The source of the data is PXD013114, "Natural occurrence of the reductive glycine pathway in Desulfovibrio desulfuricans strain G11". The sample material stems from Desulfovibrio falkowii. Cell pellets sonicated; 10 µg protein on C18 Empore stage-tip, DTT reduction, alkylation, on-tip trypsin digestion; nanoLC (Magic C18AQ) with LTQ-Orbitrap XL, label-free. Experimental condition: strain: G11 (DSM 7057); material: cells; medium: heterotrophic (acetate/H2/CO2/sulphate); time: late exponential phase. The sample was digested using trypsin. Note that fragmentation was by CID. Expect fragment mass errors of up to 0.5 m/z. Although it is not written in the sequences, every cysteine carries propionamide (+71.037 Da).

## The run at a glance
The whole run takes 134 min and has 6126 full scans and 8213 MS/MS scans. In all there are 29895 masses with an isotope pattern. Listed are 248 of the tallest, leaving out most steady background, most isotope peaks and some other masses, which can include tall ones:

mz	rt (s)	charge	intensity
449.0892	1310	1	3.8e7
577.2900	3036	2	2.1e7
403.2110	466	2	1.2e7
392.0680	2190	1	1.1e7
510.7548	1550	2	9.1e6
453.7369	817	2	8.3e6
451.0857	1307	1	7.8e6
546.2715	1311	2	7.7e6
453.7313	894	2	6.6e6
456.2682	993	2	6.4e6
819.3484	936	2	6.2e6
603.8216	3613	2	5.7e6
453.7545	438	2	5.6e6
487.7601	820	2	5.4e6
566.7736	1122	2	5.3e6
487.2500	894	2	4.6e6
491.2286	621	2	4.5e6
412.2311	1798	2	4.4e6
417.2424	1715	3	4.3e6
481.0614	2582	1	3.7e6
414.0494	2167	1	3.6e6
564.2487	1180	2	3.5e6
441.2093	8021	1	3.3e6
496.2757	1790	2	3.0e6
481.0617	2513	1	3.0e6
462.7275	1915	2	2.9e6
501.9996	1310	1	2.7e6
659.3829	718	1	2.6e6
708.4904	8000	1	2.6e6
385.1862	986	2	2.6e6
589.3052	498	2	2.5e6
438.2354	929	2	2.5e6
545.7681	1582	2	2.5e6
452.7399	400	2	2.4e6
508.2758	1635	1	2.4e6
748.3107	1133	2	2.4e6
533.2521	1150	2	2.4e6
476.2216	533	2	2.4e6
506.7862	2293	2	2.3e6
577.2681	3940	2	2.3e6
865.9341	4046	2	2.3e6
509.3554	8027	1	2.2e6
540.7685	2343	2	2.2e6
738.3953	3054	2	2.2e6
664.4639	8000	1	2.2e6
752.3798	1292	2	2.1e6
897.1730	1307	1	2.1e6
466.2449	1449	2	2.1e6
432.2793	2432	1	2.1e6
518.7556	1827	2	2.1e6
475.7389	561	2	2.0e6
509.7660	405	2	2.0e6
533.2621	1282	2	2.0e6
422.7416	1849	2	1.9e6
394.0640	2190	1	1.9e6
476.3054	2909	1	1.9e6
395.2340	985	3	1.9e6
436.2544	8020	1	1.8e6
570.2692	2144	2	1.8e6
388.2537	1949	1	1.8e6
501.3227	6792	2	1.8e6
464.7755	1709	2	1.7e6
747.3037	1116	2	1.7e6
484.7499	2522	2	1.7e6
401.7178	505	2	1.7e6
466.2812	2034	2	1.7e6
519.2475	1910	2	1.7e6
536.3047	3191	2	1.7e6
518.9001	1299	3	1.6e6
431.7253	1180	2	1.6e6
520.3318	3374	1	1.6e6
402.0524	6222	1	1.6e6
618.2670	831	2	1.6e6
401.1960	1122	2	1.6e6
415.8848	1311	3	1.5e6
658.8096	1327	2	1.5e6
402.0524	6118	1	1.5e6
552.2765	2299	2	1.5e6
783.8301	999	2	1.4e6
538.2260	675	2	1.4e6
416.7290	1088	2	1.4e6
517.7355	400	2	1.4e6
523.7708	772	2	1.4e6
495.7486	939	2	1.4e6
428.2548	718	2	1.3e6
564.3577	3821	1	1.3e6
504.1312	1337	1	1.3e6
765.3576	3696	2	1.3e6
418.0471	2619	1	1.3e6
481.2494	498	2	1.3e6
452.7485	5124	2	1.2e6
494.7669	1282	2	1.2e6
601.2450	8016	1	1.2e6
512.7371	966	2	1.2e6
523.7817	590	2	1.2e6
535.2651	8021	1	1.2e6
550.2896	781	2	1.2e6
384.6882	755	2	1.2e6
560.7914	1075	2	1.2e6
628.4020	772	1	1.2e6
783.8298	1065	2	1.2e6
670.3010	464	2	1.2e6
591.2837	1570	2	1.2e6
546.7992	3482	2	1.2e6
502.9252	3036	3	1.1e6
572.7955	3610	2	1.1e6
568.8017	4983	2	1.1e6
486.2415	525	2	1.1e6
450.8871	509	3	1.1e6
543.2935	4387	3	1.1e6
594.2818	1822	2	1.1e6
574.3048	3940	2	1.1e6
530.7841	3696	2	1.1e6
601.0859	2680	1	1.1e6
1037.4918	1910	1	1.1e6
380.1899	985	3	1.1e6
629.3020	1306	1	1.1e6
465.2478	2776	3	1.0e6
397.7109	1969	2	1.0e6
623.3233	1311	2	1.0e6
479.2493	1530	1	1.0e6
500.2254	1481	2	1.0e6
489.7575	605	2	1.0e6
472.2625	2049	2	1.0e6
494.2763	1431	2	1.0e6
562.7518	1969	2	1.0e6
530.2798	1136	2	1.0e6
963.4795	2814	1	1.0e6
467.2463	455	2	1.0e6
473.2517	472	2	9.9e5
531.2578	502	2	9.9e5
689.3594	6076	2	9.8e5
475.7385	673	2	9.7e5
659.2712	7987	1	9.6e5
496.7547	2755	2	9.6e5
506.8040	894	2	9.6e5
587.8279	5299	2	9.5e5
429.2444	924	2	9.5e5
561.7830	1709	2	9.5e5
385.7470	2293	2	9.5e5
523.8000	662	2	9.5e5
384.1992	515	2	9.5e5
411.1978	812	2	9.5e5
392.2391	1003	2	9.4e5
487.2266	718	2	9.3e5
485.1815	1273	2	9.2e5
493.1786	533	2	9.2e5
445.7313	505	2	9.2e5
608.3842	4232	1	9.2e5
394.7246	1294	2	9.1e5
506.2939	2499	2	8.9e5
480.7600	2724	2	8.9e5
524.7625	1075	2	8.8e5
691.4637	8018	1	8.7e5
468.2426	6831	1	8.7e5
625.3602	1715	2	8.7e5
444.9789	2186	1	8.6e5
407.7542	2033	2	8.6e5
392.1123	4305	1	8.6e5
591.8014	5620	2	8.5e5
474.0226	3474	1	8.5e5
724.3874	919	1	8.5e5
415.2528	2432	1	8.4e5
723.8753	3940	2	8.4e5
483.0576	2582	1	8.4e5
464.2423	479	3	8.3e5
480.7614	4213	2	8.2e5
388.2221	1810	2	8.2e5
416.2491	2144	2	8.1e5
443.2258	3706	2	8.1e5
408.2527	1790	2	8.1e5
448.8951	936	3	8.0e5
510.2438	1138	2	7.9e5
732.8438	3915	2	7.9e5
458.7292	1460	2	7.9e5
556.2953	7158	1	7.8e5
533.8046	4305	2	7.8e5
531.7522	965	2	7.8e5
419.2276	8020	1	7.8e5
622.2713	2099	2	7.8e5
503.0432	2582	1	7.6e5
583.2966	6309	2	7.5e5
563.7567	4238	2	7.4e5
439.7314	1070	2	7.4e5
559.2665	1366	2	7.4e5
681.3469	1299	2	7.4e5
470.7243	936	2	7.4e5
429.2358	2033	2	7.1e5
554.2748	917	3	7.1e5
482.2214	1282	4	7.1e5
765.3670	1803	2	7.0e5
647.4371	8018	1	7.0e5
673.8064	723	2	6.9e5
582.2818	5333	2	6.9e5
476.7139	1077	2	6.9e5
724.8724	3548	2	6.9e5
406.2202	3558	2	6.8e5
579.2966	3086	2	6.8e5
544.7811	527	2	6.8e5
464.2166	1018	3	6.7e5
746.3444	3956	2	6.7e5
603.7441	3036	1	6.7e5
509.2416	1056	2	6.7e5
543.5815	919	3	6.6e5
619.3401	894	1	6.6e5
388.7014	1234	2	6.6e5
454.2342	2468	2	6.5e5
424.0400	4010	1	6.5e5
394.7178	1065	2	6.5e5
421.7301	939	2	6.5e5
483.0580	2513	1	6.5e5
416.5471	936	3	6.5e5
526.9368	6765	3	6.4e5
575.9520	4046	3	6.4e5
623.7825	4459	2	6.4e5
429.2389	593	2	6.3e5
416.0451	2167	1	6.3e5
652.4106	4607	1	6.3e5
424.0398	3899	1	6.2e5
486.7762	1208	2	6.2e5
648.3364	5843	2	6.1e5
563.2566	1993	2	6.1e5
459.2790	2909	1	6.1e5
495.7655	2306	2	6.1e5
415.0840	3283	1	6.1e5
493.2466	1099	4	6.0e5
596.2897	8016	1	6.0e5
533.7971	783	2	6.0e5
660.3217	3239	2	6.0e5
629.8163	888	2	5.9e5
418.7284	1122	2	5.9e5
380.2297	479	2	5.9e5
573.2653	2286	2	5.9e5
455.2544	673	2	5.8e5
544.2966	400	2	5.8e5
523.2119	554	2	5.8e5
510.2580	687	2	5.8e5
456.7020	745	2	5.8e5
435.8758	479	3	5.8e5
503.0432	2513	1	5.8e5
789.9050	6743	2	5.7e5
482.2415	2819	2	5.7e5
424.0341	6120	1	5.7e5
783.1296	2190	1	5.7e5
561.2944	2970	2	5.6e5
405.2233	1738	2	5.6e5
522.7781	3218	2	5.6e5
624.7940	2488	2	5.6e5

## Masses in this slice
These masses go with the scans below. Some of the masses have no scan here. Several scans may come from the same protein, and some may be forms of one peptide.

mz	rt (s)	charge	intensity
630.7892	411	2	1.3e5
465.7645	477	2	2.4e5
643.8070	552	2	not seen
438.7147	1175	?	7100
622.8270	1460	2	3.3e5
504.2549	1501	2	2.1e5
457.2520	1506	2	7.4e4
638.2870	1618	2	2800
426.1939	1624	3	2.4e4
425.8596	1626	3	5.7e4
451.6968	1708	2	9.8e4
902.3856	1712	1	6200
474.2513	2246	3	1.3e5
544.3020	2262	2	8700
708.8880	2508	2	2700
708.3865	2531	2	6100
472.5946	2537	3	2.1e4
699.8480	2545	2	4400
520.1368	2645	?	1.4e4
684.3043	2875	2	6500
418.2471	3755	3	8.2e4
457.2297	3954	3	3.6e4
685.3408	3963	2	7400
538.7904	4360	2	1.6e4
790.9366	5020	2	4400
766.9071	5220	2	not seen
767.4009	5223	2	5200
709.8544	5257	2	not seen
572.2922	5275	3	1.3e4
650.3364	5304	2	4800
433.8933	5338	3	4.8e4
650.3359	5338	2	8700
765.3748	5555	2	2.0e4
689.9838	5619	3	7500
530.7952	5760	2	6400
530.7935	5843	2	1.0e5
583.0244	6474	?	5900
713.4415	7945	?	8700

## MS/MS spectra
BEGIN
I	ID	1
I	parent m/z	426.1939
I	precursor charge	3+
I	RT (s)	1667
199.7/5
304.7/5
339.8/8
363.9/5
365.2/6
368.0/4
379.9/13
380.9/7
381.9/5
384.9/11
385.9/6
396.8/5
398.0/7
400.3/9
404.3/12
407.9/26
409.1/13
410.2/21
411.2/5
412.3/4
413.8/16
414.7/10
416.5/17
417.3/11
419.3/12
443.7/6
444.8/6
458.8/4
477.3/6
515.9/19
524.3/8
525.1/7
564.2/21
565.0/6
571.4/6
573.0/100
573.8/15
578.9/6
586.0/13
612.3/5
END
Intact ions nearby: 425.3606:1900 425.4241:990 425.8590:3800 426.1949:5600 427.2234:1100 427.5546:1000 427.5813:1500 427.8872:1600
Fragment annotation: y4 (571.4), y8(2+) (515.9), y9(2+) (573.0)
What it could be:
1. MNKDSEYNFK at M+1, good

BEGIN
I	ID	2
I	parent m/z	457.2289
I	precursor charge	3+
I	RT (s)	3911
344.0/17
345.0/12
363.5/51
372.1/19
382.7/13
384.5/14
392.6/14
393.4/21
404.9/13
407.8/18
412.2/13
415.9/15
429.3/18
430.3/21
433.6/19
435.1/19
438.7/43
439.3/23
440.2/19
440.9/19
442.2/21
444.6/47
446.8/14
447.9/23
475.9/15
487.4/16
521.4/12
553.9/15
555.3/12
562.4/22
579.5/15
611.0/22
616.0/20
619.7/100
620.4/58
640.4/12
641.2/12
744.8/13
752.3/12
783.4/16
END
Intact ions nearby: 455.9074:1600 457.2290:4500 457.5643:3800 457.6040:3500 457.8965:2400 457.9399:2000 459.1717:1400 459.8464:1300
Fragment annotation: y4 (487.4), y9(2+) (562.4), y10(2+) (619.7), b7(2+) (442.2), b9(2+) (555.3)
What it could be:
1. MDQHELELLNK, firm

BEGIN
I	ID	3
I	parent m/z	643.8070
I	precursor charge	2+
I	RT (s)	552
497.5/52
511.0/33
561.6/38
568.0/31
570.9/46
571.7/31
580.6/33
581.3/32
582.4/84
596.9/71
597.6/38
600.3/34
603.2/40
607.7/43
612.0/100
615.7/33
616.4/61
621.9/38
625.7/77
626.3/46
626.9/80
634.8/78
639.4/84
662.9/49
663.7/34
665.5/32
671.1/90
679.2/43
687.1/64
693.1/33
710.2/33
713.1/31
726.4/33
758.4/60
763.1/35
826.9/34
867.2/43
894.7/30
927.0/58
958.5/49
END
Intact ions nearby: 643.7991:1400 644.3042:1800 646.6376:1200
Fragment annotation: y6 (616.4), y8 (758.4), y10 (958.5), b7 (600.3), precursor-H2O(2+) (634.8)
What it could be:
1. AGEAEAAAGANAQR, good

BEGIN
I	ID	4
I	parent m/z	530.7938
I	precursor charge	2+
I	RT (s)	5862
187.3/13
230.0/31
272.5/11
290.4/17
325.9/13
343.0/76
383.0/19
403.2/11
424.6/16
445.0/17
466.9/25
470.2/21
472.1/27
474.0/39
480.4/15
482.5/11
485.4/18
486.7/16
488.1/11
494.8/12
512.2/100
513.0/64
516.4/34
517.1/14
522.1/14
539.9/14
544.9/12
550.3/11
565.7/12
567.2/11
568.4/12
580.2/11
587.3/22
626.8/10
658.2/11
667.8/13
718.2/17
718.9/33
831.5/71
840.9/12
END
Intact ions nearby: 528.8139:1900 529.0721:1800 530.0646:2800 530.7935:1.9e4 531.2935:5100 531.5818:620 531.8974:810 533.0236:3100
Fragment annotation: y3 (403.2), y4 (516.4), y5 (587.3), y6 (718.2), y7 (831.5), y8(2+) (480.4), b2 (230.0), b3 (343.0), b4 (474.0), b6 (658.2)
What it could be:
1. TQLMAILDR, firm

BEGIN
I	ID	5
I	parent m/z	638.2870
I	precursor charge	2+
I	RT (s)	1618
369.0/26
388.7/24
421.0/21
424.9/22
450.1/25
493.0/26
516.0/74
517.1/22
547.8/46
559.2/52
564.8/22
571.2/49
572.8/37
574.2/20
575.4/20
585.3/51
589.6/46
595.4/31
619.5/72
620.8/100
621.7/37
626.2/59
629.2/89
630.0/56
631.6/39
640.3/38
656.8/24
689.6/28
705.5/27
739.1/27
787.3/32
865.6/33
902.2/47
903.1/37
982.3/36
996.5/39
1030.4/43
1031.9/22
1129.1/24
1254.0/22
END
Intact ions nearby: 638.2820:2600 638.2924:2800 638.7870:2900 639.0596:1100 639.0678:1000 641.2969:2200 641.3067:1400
Fragment annotation: y4 (571.2), y6 (787.3), y7 (902.2), y8 (1030.4), y8(2+) (516.0), y9(2+) (572.8), b8 (982.3), precursor-H2O(2+) (629.2)
What it could be:
1. MNKDSEYNFK, firm

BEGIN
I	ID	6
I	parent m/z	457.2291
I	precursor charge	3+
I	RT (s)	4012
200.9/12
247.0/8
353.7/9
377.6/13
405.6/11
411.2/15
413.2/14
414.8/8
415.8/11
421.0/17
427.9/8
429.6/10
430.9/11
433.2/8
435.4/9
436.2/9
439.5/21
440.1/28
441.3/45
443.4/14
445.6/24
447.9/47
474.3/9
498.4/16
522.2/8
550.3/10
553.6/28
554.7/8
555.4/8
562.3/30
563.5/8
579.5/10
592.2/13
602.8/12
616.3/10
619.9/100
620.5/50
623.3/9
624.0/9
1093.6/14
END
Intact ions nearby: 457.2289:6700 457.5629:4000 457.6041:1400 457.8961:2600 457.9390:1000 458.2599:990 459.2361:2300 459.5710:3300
Same precursor as scan 2, but 2 min later. Recurring here: scan 2's b9(2+), y9(2+) and y10(2+).
Fragment annotation: y5 (616.3), y7(2+) (429.6), y8(2+) (498.4), y9(2+) (562.3), y10(2+) (619.9), b2 (247.0), b6(2+) (377.6), b9(2+) (555.4), y7-H2O(2+) (421.0), b7-H2O(2+) (433.2)
What it could be:
1. MDQHELELLNK, firm

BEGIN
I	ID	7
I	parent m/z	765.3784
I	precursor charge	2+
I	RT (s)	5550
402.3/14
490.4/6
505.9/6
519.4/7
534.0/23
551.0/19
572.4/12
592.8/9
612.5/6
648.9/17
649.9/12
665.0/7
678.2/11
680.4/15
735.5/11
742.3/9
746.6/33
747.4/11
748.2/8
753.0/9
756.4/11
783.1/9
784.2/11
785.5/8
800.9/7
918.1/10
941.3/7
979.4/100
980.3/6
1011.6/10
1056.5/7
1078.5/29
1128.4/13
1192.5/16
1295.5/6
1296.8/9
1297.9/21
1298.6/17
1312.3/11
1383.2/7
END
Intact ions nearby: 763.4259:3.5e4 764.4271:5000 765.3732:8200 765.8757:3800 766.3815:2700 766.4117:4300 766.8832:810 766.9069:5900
Fragment annotation: y4 (402.3), y6 (572.4), y7 (735.5), y9 (979.4), y9(2+) (490.4), y10 (1078.5), y11 (1192.5), y12(2+) (678.2), b5 (551.0), b6 (680.4), b10 (1128.4), b12 (1312.3), b5-NH3 (534.0), b8-NH3 (941.3), b12-NH3 (1295.5), precursor-H2O(2+) (756.4), y9 isotope (980.3)
What it could be:
1. SSYNVEDYGIALAK, firm

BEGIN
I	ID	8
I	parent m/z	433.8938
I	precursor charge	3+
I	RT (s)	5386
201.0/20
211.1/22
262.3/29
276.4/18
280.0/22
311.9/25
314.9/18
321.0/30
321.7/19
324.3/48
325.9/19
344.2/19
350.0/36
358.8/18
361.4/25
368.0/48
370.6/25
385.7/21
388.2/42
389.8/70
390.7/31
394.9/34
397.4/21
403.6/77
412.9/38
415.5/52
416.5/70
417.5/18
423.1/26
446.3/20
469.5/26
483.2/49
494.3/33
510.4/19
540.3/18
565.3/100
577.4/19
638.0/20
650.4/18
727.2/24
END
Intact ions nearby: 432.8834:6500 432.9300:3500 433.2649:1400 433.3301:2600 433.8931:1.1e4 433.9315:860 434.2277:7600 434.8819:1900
Fragment annotation: y2 (276.4), y3 (423.1), y4 (494.3), y5 (565.3), y7(2+) (397.4), b7(2+) (311.9), b8(2+) (368.0), b9(2+) (403.6), b12(2+) (577.4), b9-H2O(2+) (394.9)
What it could be:
1. AHGAGLDLAAFEK, firm

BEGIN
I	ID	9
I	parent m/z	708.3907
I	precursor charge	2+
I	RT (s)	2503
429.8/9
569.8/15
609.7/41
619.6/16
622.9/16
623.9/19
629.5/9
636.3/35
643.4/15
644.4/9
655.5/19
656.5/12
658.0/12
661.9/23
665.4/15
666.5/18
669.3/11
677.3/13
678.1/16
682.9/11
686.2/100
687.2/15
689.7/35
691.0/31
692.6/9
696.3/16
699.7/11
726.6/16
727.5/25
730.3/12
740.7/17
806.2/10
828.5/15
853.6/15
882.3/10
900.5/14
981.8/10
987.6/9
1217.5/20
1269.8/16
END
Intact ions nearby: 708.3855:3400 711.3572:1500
Fragment annotation: y5 (629.5), y6 (730.3), y7(2+) (429.8), y8 (987.6), y10 (1217.5), y10(2+) (609.7), y11(2+) (658.0), b6 (686.2), b8 (900.5), b11 (1269.8), b6-NH3 (669.3), precursor-H2O(2+) (699.7), b6 isotope (687.2)
What it could be:
1. TPTEEQTLKQLK, firm

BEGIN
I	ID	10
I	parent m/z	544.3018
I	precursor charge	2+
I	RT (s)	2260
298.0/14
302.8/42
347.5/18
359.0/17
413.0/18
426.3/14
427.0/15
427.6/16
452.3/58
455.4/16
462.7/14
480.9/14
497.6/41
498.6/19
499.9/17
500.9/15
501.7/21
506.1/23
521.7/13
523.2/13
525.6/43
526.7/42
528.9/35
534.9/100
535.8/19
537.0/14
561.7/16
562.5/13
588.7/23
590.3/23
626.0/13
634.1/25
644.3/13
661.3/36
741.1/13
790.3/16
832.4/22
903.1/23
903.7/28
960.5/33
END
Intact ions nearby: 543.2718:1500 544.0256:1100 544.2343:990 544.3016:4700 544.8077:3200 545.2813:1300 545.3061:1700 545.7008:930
Fragment annotation: y3 (347.5), y6 (590.3), y7 (661.3), y8 (790.3), y9 (903.7), y9(2+) (452.3), precursor-H2O(2+) (534.9)
What it could be:
1. AILEAGADTVK, firm

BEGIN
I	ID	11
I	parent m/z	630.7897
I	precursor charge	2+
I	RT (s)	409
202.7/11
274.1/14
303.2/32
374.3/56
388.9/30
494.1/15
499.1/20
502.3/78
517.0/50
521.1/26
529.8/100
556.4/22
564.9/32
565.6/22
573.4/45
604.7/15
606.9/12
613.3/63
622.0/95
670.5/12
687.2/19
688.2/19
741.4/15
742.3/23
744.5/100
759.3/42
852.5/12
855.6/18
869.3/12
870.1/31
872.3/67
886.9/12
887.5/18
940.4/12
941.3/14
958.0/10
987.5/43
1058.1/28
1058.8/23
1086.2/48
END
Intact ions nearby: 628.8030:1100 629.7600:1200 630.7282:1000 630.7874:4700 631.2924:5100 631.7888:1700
Fragment annotation: y2 (303.2), y3 (374.3), y4 (502.3), y5 (573.4), y6 (687.2), y7 (744.5), y8 (872.3), y9 (987.5), y9(2+) (494.1), y10(2+) (529.8), y11(2+) (565.6), b3 (274.1), b5 (517.0), b7 (688.2), b8 (759.3), b9 (887.5), b11 (1086.2), b5-H2O (499.1), b8-H2O (741.4), b8-NH3 (742.3), b9-H2O (869.3), b10-H2O (940.4), b10-NH3 (941.3), precursor-H2O(2+) (622.0)
What it could be:
1. MAADQGNAQAQR, firm

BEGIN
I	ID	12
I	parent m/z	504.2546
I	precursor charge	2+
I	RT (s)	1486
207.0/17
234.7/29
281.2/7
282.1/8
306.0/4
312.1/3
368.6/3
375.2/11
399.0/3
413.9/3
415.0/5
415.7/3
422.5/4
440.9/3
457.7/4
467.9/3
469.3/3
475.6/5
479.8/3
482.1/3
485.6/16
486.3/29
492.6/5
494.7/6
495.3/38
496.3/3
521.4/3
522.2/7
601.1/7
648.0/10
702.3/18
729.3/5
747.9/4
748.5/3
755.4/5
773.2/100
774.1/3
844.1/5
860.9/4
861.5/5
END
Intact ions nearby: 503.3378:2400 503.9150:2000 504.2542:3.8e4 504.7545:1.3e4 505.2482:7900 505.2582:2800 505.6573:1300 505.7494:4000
Fragment annotation: y4 (486.3), y6 (702.3), y7 (773.2), b3 (306.0), b5 (522.2), a2 (207.0), b2 or y4-H2O(2+) (234.7), precursor-H2O(2+) (495.3), y7 isotope (774.1)
What it could be:
1. YAATDPELK, firm

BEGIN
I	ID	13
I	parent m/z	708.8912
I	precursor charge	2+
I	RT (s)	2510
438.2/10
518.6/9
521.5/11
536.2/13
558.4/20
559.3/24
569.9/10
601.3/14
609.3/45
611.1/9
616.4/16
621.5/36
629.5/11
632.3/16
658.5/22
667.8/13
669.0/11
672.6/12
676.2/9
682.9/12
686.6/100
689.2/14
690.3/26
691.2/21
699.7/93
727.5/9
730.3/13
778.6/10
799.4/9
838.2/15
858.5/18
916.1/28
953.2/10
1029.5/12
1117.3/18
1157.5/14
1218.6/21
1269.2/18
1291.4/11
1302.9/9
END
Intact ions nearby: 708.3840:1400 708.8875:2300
Fragment annotation: y5 (629.5), y6 (730.3), y7 (858.5), y10(2+) (609.3), b5 (558.4), precursor-H2O(2+) (699.7)
What it could be:
1. TPTEEQTLKQLK at M+1, speculative
2. TPTEEQ[Deamidated]TLKQLK, speculative

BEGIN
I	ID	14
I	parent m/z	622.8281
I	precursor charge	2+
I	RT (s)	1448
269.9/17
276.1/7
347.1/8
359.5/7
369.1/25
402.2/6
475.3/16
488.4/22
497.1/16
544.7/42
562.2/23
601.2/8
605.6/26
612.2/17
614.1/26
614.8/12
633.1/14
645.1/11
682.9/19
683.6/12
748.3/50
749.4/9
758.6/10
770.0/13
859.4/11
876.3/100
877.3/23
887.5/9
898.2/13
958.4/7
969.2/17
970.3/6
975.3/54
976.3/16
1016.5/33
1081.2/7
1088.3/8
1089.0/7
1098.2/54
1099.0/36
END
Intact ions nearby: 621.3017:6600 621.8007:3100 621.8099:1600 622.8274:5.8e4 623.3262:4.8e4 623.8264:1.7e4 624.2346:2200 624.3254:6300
Fragment annotation: y2 (276.1), y3 (347.1), y4 (475.3), y5 (562.2), y6 (633.1), y7 (748.3), y8 (876.3), y9 (975.3), y9(2+) (488.4), y10 (1088.3), y10(2+) (544.7), b3 (269.9), b4 (369.1), b5 (497.1), b6 (612.2), b9 (898.2), b10 (969.2), b11 (1098.2), y9-NH3 (958.4), b11-NH3 (1081.2), y7 isotope (749.4), y8 isotope (877.3), b10 isotope (970.3), y9 isotope (976.3), b11 isotope (1099.0)
What it could be:
1. GVIVQDASQAEK, firm

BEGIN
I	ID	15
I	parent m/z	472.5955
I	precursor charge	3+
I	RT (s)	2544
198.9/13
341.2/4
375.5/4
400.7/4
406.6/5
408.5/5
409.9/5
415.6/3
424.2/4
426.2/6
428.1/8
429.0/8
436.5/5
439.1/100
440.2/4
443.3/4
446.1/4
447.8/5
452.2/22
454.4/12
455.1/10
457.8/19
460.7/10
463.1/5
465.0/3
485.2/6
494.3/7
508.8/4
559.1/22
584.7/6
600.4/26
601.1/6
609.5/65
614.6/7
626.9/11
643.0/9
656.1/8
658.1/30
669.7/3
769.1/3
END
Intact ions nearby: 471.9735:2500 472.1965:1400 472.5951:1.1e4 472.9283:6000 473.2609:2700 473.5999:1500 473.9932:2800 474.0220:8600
Fragment annotation: y8(2+) (494.3), y9(2+) (559.1), y10(2+) (609.5), y11(2+) (658.1), y11(3+) (439.1), b2 (198.9), b4 (429.0), y10-H2O(2+) (600.4)
What it could be:
1. TPTEEQTLKQLK, good

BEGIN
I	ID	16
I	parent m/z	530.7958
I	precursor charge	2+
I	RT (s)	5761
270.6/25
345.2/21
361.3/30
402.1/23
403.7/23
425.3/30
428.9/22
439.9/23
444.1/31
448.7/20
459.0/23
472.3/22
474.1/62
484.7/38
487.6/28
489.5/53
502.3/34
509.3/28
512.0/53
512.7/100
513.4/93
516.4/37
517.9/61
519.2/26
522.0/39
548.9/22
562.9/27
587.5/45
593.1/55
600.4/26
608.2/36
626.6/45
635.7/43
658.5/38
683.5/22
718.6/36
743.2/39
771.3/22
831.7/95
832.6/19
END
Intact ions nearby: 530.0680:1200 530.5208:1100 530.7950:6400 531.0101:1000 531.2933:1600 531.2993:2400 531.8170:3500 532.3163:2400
The same precursor as scan 4, but 2 min earlier. Recurring here: scan 4's b6, y4, y5, y6 and y7.
Fragment annotation: y4 (516.4), y5 (587.5), y6 (718.6), y7 (831.7), b6 (658.5), precursor-H2O(2+) (522.0), y7 isotope (832.6)
What it could be:
1. TQLMAILDR, firm

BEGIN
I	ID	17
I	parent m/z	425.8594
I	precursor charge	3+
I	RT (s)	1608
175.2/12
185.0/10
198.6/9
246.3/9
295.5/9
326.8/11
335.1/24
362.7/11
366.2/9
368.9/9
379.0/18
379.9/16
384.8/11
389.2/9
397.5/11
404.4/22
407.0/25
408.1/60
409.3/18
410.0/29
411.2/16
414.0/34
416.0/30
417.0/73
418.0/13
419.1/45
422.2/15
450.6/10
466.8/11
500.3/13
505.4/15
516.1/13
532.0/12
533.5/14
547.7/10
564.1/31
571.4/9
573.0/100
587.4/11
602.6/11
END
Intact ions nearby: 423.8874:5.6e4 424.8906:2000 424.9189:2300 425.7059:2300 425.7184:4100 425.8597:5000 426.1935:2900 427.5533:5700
Fragment annotation: y3 (408.1), y4 (571.4), y9(2+) (573.0)
What it could be:
1. MNKDSEYNFK, good

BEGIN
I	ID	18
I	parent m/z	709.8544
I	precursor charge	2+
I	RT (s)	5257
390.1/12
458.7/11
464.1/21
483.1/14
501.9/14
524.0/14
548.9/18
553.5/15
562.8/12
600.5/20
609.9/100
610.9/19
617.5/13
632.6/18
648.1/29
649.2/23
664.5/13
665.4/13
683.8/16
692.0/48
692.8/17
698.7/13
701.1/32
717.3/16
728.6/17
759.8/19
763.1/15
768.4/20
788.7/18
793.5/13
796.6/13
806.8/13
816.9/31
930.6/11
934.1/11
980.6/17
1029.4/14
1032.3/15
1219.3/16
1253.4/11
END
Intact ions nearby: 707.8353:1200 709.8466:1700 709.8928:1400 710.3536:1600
Fragment annotation: y6 (788.7), y9(2+) (609.9), b6 (768.4), b8 (980.6), precursor-H2O(2+) (701.1)
What it could be:
1. SLWEDHVLYEK, tentative

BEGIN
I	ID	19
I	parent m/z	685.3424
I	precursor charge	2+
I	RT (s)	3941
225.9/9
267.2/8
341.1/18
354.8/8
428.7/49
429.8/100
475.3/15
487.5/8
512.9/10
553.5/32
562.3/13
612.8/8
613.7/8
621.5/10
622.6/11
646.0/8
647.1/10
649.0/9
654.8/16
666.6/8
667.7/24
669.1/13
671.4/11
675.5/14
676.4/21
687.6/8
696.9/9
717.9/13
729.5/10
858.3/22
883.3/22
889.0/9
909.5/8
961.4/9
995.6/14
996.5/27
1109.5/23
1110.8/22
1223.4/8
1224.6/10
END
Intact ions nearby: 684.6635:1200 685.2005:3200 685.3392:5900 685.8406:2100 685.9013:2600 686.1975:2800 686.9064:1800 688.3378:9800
Fragment annotation: y4 (487.5), y6 (729.5), y7 (858.3), y7(2+) (429.8), y8 (995.6), y9(2+) (562.3), b7 (883.3), b8 (996.5), b9 (1109.5), b10 (1223.4), y9-H2O(2+) (553.5), precursor-H2O(2+) (676.4)
What it could be:
1. MDQHELELLNK, firm

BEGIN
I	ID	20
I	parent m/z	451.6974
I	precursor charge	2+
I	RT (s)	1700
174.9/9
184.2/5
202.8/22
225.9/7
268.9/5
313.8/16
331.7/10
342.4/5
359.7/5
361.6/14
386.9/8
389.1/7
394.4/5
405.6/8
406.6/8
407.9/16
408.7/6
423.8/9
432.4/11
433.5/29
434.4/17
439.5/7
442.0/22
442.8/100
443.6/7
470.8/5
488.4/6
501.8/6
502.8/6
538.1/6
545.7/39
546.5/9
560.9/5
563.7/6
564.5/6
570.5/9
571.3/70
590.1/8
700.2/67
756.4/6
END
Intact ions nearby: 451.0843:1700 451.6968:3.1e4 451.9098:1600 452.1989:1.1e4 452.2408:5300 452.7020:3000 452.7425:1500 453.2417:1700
Fragment annotation: y3 (407.9), y4 (571.3), y5 (700.2), b2 (202.8), b3 (331.7), b3-H2O (313.8), a2 (174.9), precursor-H2O(2+) (442.8), y3 isotope (408.7)
What it could be:
1. DSEYNFK, firm

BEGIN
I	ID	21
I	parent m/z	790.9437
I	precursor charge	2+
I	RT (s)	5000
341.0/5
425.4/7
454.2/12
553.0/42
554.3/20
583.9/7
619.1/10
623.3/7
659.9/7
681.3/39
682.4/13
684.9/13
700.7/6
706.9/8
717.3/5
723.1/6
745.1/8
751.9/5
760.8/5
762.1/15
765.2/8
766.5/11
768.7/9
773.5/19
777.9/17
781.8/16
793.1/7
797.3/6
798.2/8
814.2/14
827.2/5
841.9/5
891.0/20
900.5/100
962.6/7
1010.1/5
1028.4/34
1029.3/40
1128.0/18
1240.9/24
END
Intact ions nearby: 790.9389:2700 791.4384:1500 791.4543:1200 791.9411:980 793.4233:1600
Fragment annotation: y6 (619.1), y9 (900.5), y10 (1028.4), y13(2+) (684.9), b3 (341.0), b4 (454.2), b5 (553.0), b6 (681.3), b9 (962.6), precursor-H2O(2+) (781.8), b6 isotope (682.4)
What it could be:
1. VLQLVQPLASDGNAR, good

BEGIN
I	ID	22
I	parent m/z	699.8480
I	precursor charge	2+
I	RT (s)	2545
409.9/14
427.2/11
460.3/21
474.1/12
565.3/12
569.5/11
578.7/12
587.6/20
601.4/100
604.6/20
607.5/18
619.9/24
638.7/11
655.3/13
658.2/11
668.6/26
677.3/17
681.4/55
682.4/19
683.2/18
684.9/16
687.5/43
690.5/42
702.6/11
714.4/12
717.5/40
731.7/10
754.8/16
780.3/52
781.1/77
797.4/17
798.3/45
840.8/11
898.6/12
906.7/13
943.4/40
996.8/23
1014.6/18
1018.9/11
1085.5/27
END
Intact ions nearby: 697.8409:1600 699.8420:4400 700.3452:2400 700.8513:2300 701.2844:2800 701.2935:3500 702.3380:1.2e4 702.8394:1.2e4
Fragment annotation: y5 (601.4), y6 (714.4), y8 (943.4), y9 (1014.6), y10 (1085.5), y11(2+) (578.7), b8 (798.3), b8-H2O (780.3), precursor-H2O(2+) (690.5)
What it could be:
1. EIAAADNIPEAER, firm

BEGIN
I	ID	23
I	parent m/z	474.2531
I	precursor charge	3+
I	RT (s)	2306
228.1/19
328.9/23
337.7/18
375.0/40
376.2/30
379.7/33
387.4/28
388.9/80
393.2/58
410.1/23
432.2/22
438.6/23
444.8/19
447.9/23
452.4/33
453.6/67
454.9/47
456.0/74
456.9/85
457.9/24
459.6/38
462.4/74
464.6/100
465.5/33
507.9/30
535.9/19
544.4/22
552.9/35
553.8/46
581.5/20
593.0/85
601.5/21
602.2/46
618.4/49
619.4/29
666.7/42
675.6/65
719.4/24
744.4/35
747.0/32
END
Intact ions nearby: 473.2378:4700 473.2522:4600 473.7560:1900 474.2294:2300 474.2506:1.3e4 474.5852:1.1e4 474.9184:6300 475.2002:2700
Fragment annotation: y5 (618.4), y10(2+) (602.2), y11(2+) (675.6), b3 (375.0), b6(2+) (337.7), b10(2+) (581.5)
What it could be:
1. AFRTPTEEQTLK, good

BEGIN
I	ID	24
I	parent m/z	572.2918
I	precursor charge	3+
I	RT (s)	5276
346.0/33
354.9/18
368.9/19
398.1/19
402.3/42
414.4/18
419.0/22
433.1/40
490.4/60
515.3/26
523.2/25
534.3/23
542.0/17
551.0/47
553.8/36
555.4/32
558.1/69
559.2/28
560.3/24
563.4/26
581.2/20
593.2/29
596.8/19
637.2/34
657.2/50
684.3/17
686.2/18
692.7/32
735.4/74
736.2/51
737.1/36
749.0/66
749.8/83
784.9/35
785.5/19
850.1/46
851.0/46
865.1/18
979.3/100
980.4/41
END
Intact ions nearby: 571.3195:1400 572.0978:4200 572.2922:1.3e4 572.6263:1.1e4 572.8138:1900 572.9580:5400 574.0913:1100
Relative to scan 7, this peptide measures about 185.11 Da heavier. Shared peaks include scan 7's y4, y7, y9 and y9(2+).
Fragment annotation: y4 (402.3), y5 (515.3), y7 (735.4), y9 (979.3), y9(2+) (490.4), y11(2+) (596.8), b5 (523.2), b6 (637.2), b7(2+) (368.9), b8(2+) (433.1), b12(2+) (657.2), b13(2+) (692.7), b14(2+) (749.8), b15(2+) (784.9), b10-H2O(2+) (563.4)
What it could be:
1. GKSSYNVEDYGIALAK, firm

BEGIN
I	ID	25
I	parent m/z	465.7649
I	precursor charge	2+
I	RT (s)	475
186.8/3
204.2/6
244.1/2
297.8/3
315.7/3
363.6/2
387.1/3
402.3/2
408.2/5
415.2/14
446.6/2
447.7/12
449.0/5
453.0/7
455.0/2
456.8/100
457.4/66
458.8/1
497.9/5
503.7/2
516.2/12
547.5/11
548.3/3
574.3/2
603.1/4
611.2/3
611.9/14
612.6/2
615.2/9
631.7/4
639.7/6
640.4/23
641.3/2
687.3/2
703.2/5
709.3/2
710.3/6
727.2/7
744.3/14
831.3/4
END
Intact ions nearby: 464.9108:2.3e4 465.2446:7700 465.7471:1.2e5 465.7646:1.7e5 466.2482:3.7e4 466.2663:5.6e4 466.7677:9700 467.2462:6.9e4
Fragment annotation: y2 (204.2), y6 (703.2), b6 (727.2), b6-NH3 (710.3), precursor-H2O(2+) (456.8)
What it could be:
1. QVEKLEGK, good

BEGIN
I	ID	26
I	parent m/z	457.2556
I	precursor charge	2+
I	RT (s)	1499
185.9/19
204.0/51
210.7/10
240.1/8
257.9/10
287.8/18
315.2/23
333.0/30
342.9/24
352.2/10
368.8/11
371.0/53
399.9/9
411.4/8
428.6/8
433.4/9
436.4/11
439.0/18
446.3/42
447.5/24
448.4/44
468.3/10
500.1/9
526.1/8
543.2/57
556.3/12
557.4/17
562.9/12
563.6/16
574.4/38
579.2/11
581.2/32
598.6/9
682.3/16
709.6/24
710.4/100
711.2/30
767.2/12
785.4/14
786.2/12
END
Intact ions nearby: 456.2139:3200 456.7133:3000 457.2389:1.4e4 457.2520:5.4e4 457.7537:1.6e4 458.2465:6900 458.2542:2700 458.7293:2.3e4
Fragment annotation: y2 (204.0), y3 (333.0), y4 (446.3), y5 (574.4), y5(2+) (287.8), y6(2+) (352.2), b4 (468.3), b5 (581.2), b6 (710.4), b7 (767.2), y3-H2O (315.2), y5-H2O (556.3), precursor-H2O(2+) (448.4), b6 isotope (711.2)
What it could be:
1. [Gln->pyro-Glu]-QVEKLEGK, good

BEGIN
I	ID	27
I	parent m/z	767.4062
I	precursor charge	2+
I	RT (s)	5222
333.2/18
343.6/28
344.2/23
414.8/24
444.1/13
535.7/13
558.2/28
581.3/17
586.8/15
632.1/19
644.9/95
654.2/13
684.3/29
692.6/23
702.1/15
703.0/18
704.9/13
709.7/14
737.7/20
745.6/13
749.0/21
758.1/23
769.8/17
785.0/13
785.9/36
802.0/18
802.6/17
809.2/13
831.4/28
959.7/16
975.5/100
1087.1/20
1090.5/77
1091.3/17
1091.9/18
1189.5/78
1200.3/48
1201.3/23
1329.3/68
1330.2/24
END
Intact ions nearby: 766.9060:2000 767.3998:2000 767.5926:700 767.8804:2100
Fragment annotation: y3 (333.2), y8 (831.4), y10 (975.5), y11 (1090.5), y12 (1189.5), y13(2+) (644.9), b3 (344.2), b5 (558.2), b12 (1200.3), b7-H2O (684.3), precursor-H2O(2+) (758.1), y11 isotope (1091.3), b12 isotope (1201.3)
What it could be:
1. MLVVDGSGNTLLEGK at M+1, firm

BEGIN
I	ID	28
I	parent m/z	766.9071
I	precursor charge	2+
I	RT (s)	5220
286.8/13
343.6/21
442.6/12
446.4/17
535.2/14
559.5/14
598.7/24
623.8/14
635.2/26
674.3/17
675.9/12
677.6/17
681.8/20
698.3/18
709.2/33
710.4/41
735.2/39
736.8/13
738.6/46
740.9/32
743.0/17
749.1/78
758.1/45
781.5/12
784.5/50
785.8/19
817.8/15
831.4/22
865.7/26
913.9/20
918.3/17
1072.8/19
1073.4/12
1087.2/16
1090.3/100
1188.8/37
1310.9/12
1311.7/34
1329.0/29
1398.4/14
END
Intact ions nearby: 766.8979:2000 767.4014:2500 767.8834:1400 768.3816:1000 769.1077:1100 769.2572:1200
Fragment annotation: y8 (831.4), y9 (918.3), y11 (1090.3), b11 (1087.2), y11-NH3 (1073.4), a7 (674.3), precursor-H2O(2+) (758.1)
What it could be:
1. MLVVDGSGNTLLEGK, good

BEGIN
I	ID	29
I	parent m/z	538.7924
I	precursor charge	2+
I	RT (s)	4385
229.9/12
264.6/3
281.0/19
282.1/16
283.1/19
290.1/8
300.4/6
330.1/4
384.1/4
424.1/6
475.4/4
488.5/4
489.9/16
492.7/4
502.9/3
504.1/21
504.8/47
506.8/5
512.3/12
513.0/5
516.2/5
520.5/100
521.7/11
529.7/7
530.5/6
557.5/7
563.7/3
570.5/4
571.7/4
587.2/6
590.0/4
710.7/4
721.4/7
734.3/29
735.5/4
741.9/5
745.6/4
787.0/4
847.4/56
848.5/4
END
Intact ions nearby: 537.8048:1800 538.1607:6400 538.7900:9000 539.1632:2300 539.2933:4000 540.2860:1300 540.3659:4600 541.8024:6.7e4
Against scan 16, the neutral mass is about 15.99 Da heavier. Recurring here: scan 16's y4 and y5. Moved by the same mass: scan 16's y6 to 734.3, y7 to 847.4.
Fragment annotation: y2 (290.1), y4 (516.2), y5 (587.2), y6 (734.3), y7 (847.4), y7(2+) (424.1), b2 (229.9), b4 (489.9), y6 isotope (735.5), y7 isotope (848.5)
What it could be:
1. TQLM[Oxidation]AILDR, firm

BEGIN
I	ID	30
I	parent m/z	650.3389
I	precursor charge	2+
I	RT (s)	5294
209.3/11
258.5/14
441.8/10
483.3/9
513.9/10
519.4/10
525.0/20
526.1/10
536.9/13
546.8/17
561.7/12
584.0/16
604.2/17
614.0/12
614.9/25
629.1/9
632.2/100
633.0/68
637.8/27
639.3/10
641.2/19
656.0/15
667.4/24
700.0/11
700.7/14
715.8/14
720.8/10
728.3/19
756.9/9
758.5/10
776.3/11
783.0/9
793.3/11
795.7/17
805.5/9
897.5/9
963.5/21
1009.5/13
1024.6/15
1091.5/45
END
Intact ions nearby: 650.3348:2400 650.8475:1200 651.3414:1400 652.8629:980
Fragment annotation: y7 (793.3), y9 (963.5), y11 (1091.5), y12(2+) (614.9), b2 (209.3), b11 (1024.6), b7-H2O (604.2), precursor-H2O(2+) (641.2)
What it could be:
1. AHGAGLDLAAFEK, good

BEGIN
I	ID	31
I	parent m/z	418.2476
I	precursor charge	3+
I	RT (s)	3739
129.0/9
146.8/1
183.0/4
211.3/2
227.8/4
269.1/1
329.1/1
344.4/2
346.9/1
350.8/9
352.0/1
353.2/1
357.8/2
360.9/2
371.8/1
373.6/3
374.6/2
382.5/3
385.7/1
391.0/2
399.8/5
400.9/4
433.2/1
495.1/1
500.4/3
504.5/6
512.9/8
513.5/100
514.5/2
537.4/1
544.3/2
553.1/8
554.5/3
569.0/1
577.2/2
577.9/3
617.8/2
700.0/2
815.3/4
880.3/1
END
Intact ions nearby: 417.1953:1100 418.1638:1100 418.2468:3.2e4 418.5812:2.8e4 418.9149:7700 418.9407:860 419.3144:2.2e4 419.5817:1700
Fragment annotation: y5(2+) (350.8), y6 (815.3), y8(2+) (513.5), y9(2+) (577.2), b2 (227.8), b5 (553.1), y1-H2O (129.0)
What it could be:
1. VKPLDYYVKK, firm

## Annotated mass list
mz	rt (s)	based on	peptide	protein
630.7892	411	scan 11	MAADQGNAQAQR	Tetratricopeptide repeat protein (A0ABQ0E660)
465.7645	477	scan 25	QVEKLEGK	DUF465 domain-containing protein (A0ABQ0E5B4)
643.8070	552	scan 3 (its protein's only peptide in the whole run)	AGEAEAAAGANAQR	DUF1795 domain-containing protein (A0ABQ0E6X4) (rests on one peptide)
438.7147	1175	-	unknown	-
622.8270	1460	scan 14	GVIVQDASQAEK	Dihydrodipicolinate reductase (A0ABQ0EA83)
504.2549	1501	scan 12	YAATDPELK	DUF465 domain-containing protein (A0ABQ0E5B4)
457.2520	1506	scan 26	[Gln->pyro-Glu]-QVEKLEGK	DUF465 domain-containing protein (A0ABQ0E5B4)
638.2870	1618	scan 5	MNKDSEYNFK	Uncharacterized protein (A0ABQ0E9G7)
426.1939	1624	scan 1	MNKDSEYNFK at M+1	Uncharacterized protein (A0ABQ0E9G7)
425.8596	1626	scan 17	MNKDSEYNFK	Uncharacterized protein (A0ABQ0E9G7)
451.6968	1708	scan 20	DSEYNFK	Uncharacterized protein (A0ABQ0E9G7)
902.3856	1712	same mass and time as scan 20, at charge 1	DSEYNFK	Uncharacterized protein (A0ABQ0E9G7)
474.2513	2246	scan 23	AFRTPTEEQTLK	DUF465 domain-containing protein (A0ABQ0E5B4)
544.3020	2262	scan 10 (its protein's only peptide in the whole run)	AILEAGADTVK	guaB (rests on one peptide)
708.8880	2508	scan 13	TPTEEQTLKQLK at M+1 (only a guess)	DUF465 domain-containing protein (A0ABQ0E5B4), if the peptide is right
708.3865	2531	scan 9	TPTEEQTLKQLK	DUF465 domain-containing protein (A0ABQ0E5B4)
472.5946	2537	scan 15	TPTEEQTLKQLK	DUF465 domain-containing protein (A0ABQ0E5B4)
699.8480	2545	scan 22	EIAAADNIPEAER	Dihydrodipicolinate reductase (A0ABQ0EA83)
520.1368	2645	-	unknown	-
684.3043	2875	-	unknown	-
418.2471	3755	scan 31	VKPLDYYVKK	Dihydrodipicolinate reductase (A0ABQ0EA83)
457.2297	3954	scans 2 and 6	MDQHELELLNK	DUF465 domain-containing protein (A0ABQ0E5B4)
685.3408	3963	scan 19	MDQHELELLNK	DUF465 domain-containing protein (A0ABQ0E5B4)
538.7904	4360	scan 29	TQLM[Oxidation]AILDR	DUF465 domain-containing protein (A0ABQ0E5B4)
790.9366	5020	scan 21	VLQLVQPLASDGNAR	Tetratricopeptide repeat protein (A0ABQ0E660)
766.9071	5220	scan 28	MLVVDGSGNTLLEGK	Uncharacterized protein (A0ABQ0E9G7)
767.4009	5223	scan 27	MLVVDGSGNTLLEGK at M+1	Uncharacterized protein (A0ABQ0E9G7)
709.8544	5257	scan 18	SLWEDHVLYEK (uncertain)	DUF465 domain-containing protein (A0ABQ0E5B4), if the peptide is right
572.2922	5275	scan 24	GKSSYNVEDYGIALAK	Dihydrodipicolinate reductase (A0ABQ0EA83)
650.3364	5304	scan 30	AHGAGLDLAAFEK	Dihydrodipicolinate reductase (A0ABQ0EA83)
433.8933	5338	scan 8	AHGAGLDLAAFEK	Dihydrodipicolinate reductase (A0ABQ0EA83)
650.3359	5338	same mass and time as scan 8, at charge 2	AHGAGLDLAAFEK	Dihydrodipicolinate reductase (A0ABQ0EA83)
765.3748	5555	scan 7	SSYNVEDYGIALAK	Dihydrodipicolinate reductase (A0ABQ0EA83)
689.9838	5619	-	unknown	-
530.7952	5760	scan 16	TQLMAILDR	DUF465 domain-containing protein (A0ABQ0E5B4)
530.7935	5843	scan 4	TQLMAILDR	DUF465 domain-containing protein (A0ABQ0E5B4)
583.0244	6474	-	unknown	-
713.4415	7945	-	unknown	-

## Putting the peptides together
- Scans 1, 5, 17, 20, 27 and 28: 3 peptides of Uncharacterized protein (Defa_18880, A0ABQ0E9G7). These scans cover residues 54-78 of its 105 residues.
- Scans 2, 4, 6, 9, 12, 15, 16, 19, 23, 25, 26 and 29: 6 peptides of DUF465 domain-containing protein (Defa_02930, A0ABQ0E5B4). These scans cover residues 1-20, 32-54 and 62-70 of its 76 residues. Scans 13 and 18 may belong here too.
- Scans 7, 8, 14, 22, 24, 30 and 31: 6 peptides of Dihydrodipicolinate reductase (Defa_22070, A0ABQ0EA83). These scans cover residues 36-47, 143-184 and 331-340 of its 340 residues.
- Scans 11 and 21: 2 peptides of Tetratricopeptide repeat protein (Defa_07110, A0ABQ0E660). These scans cover residues 49-63 and 164-175 of its 222 residues.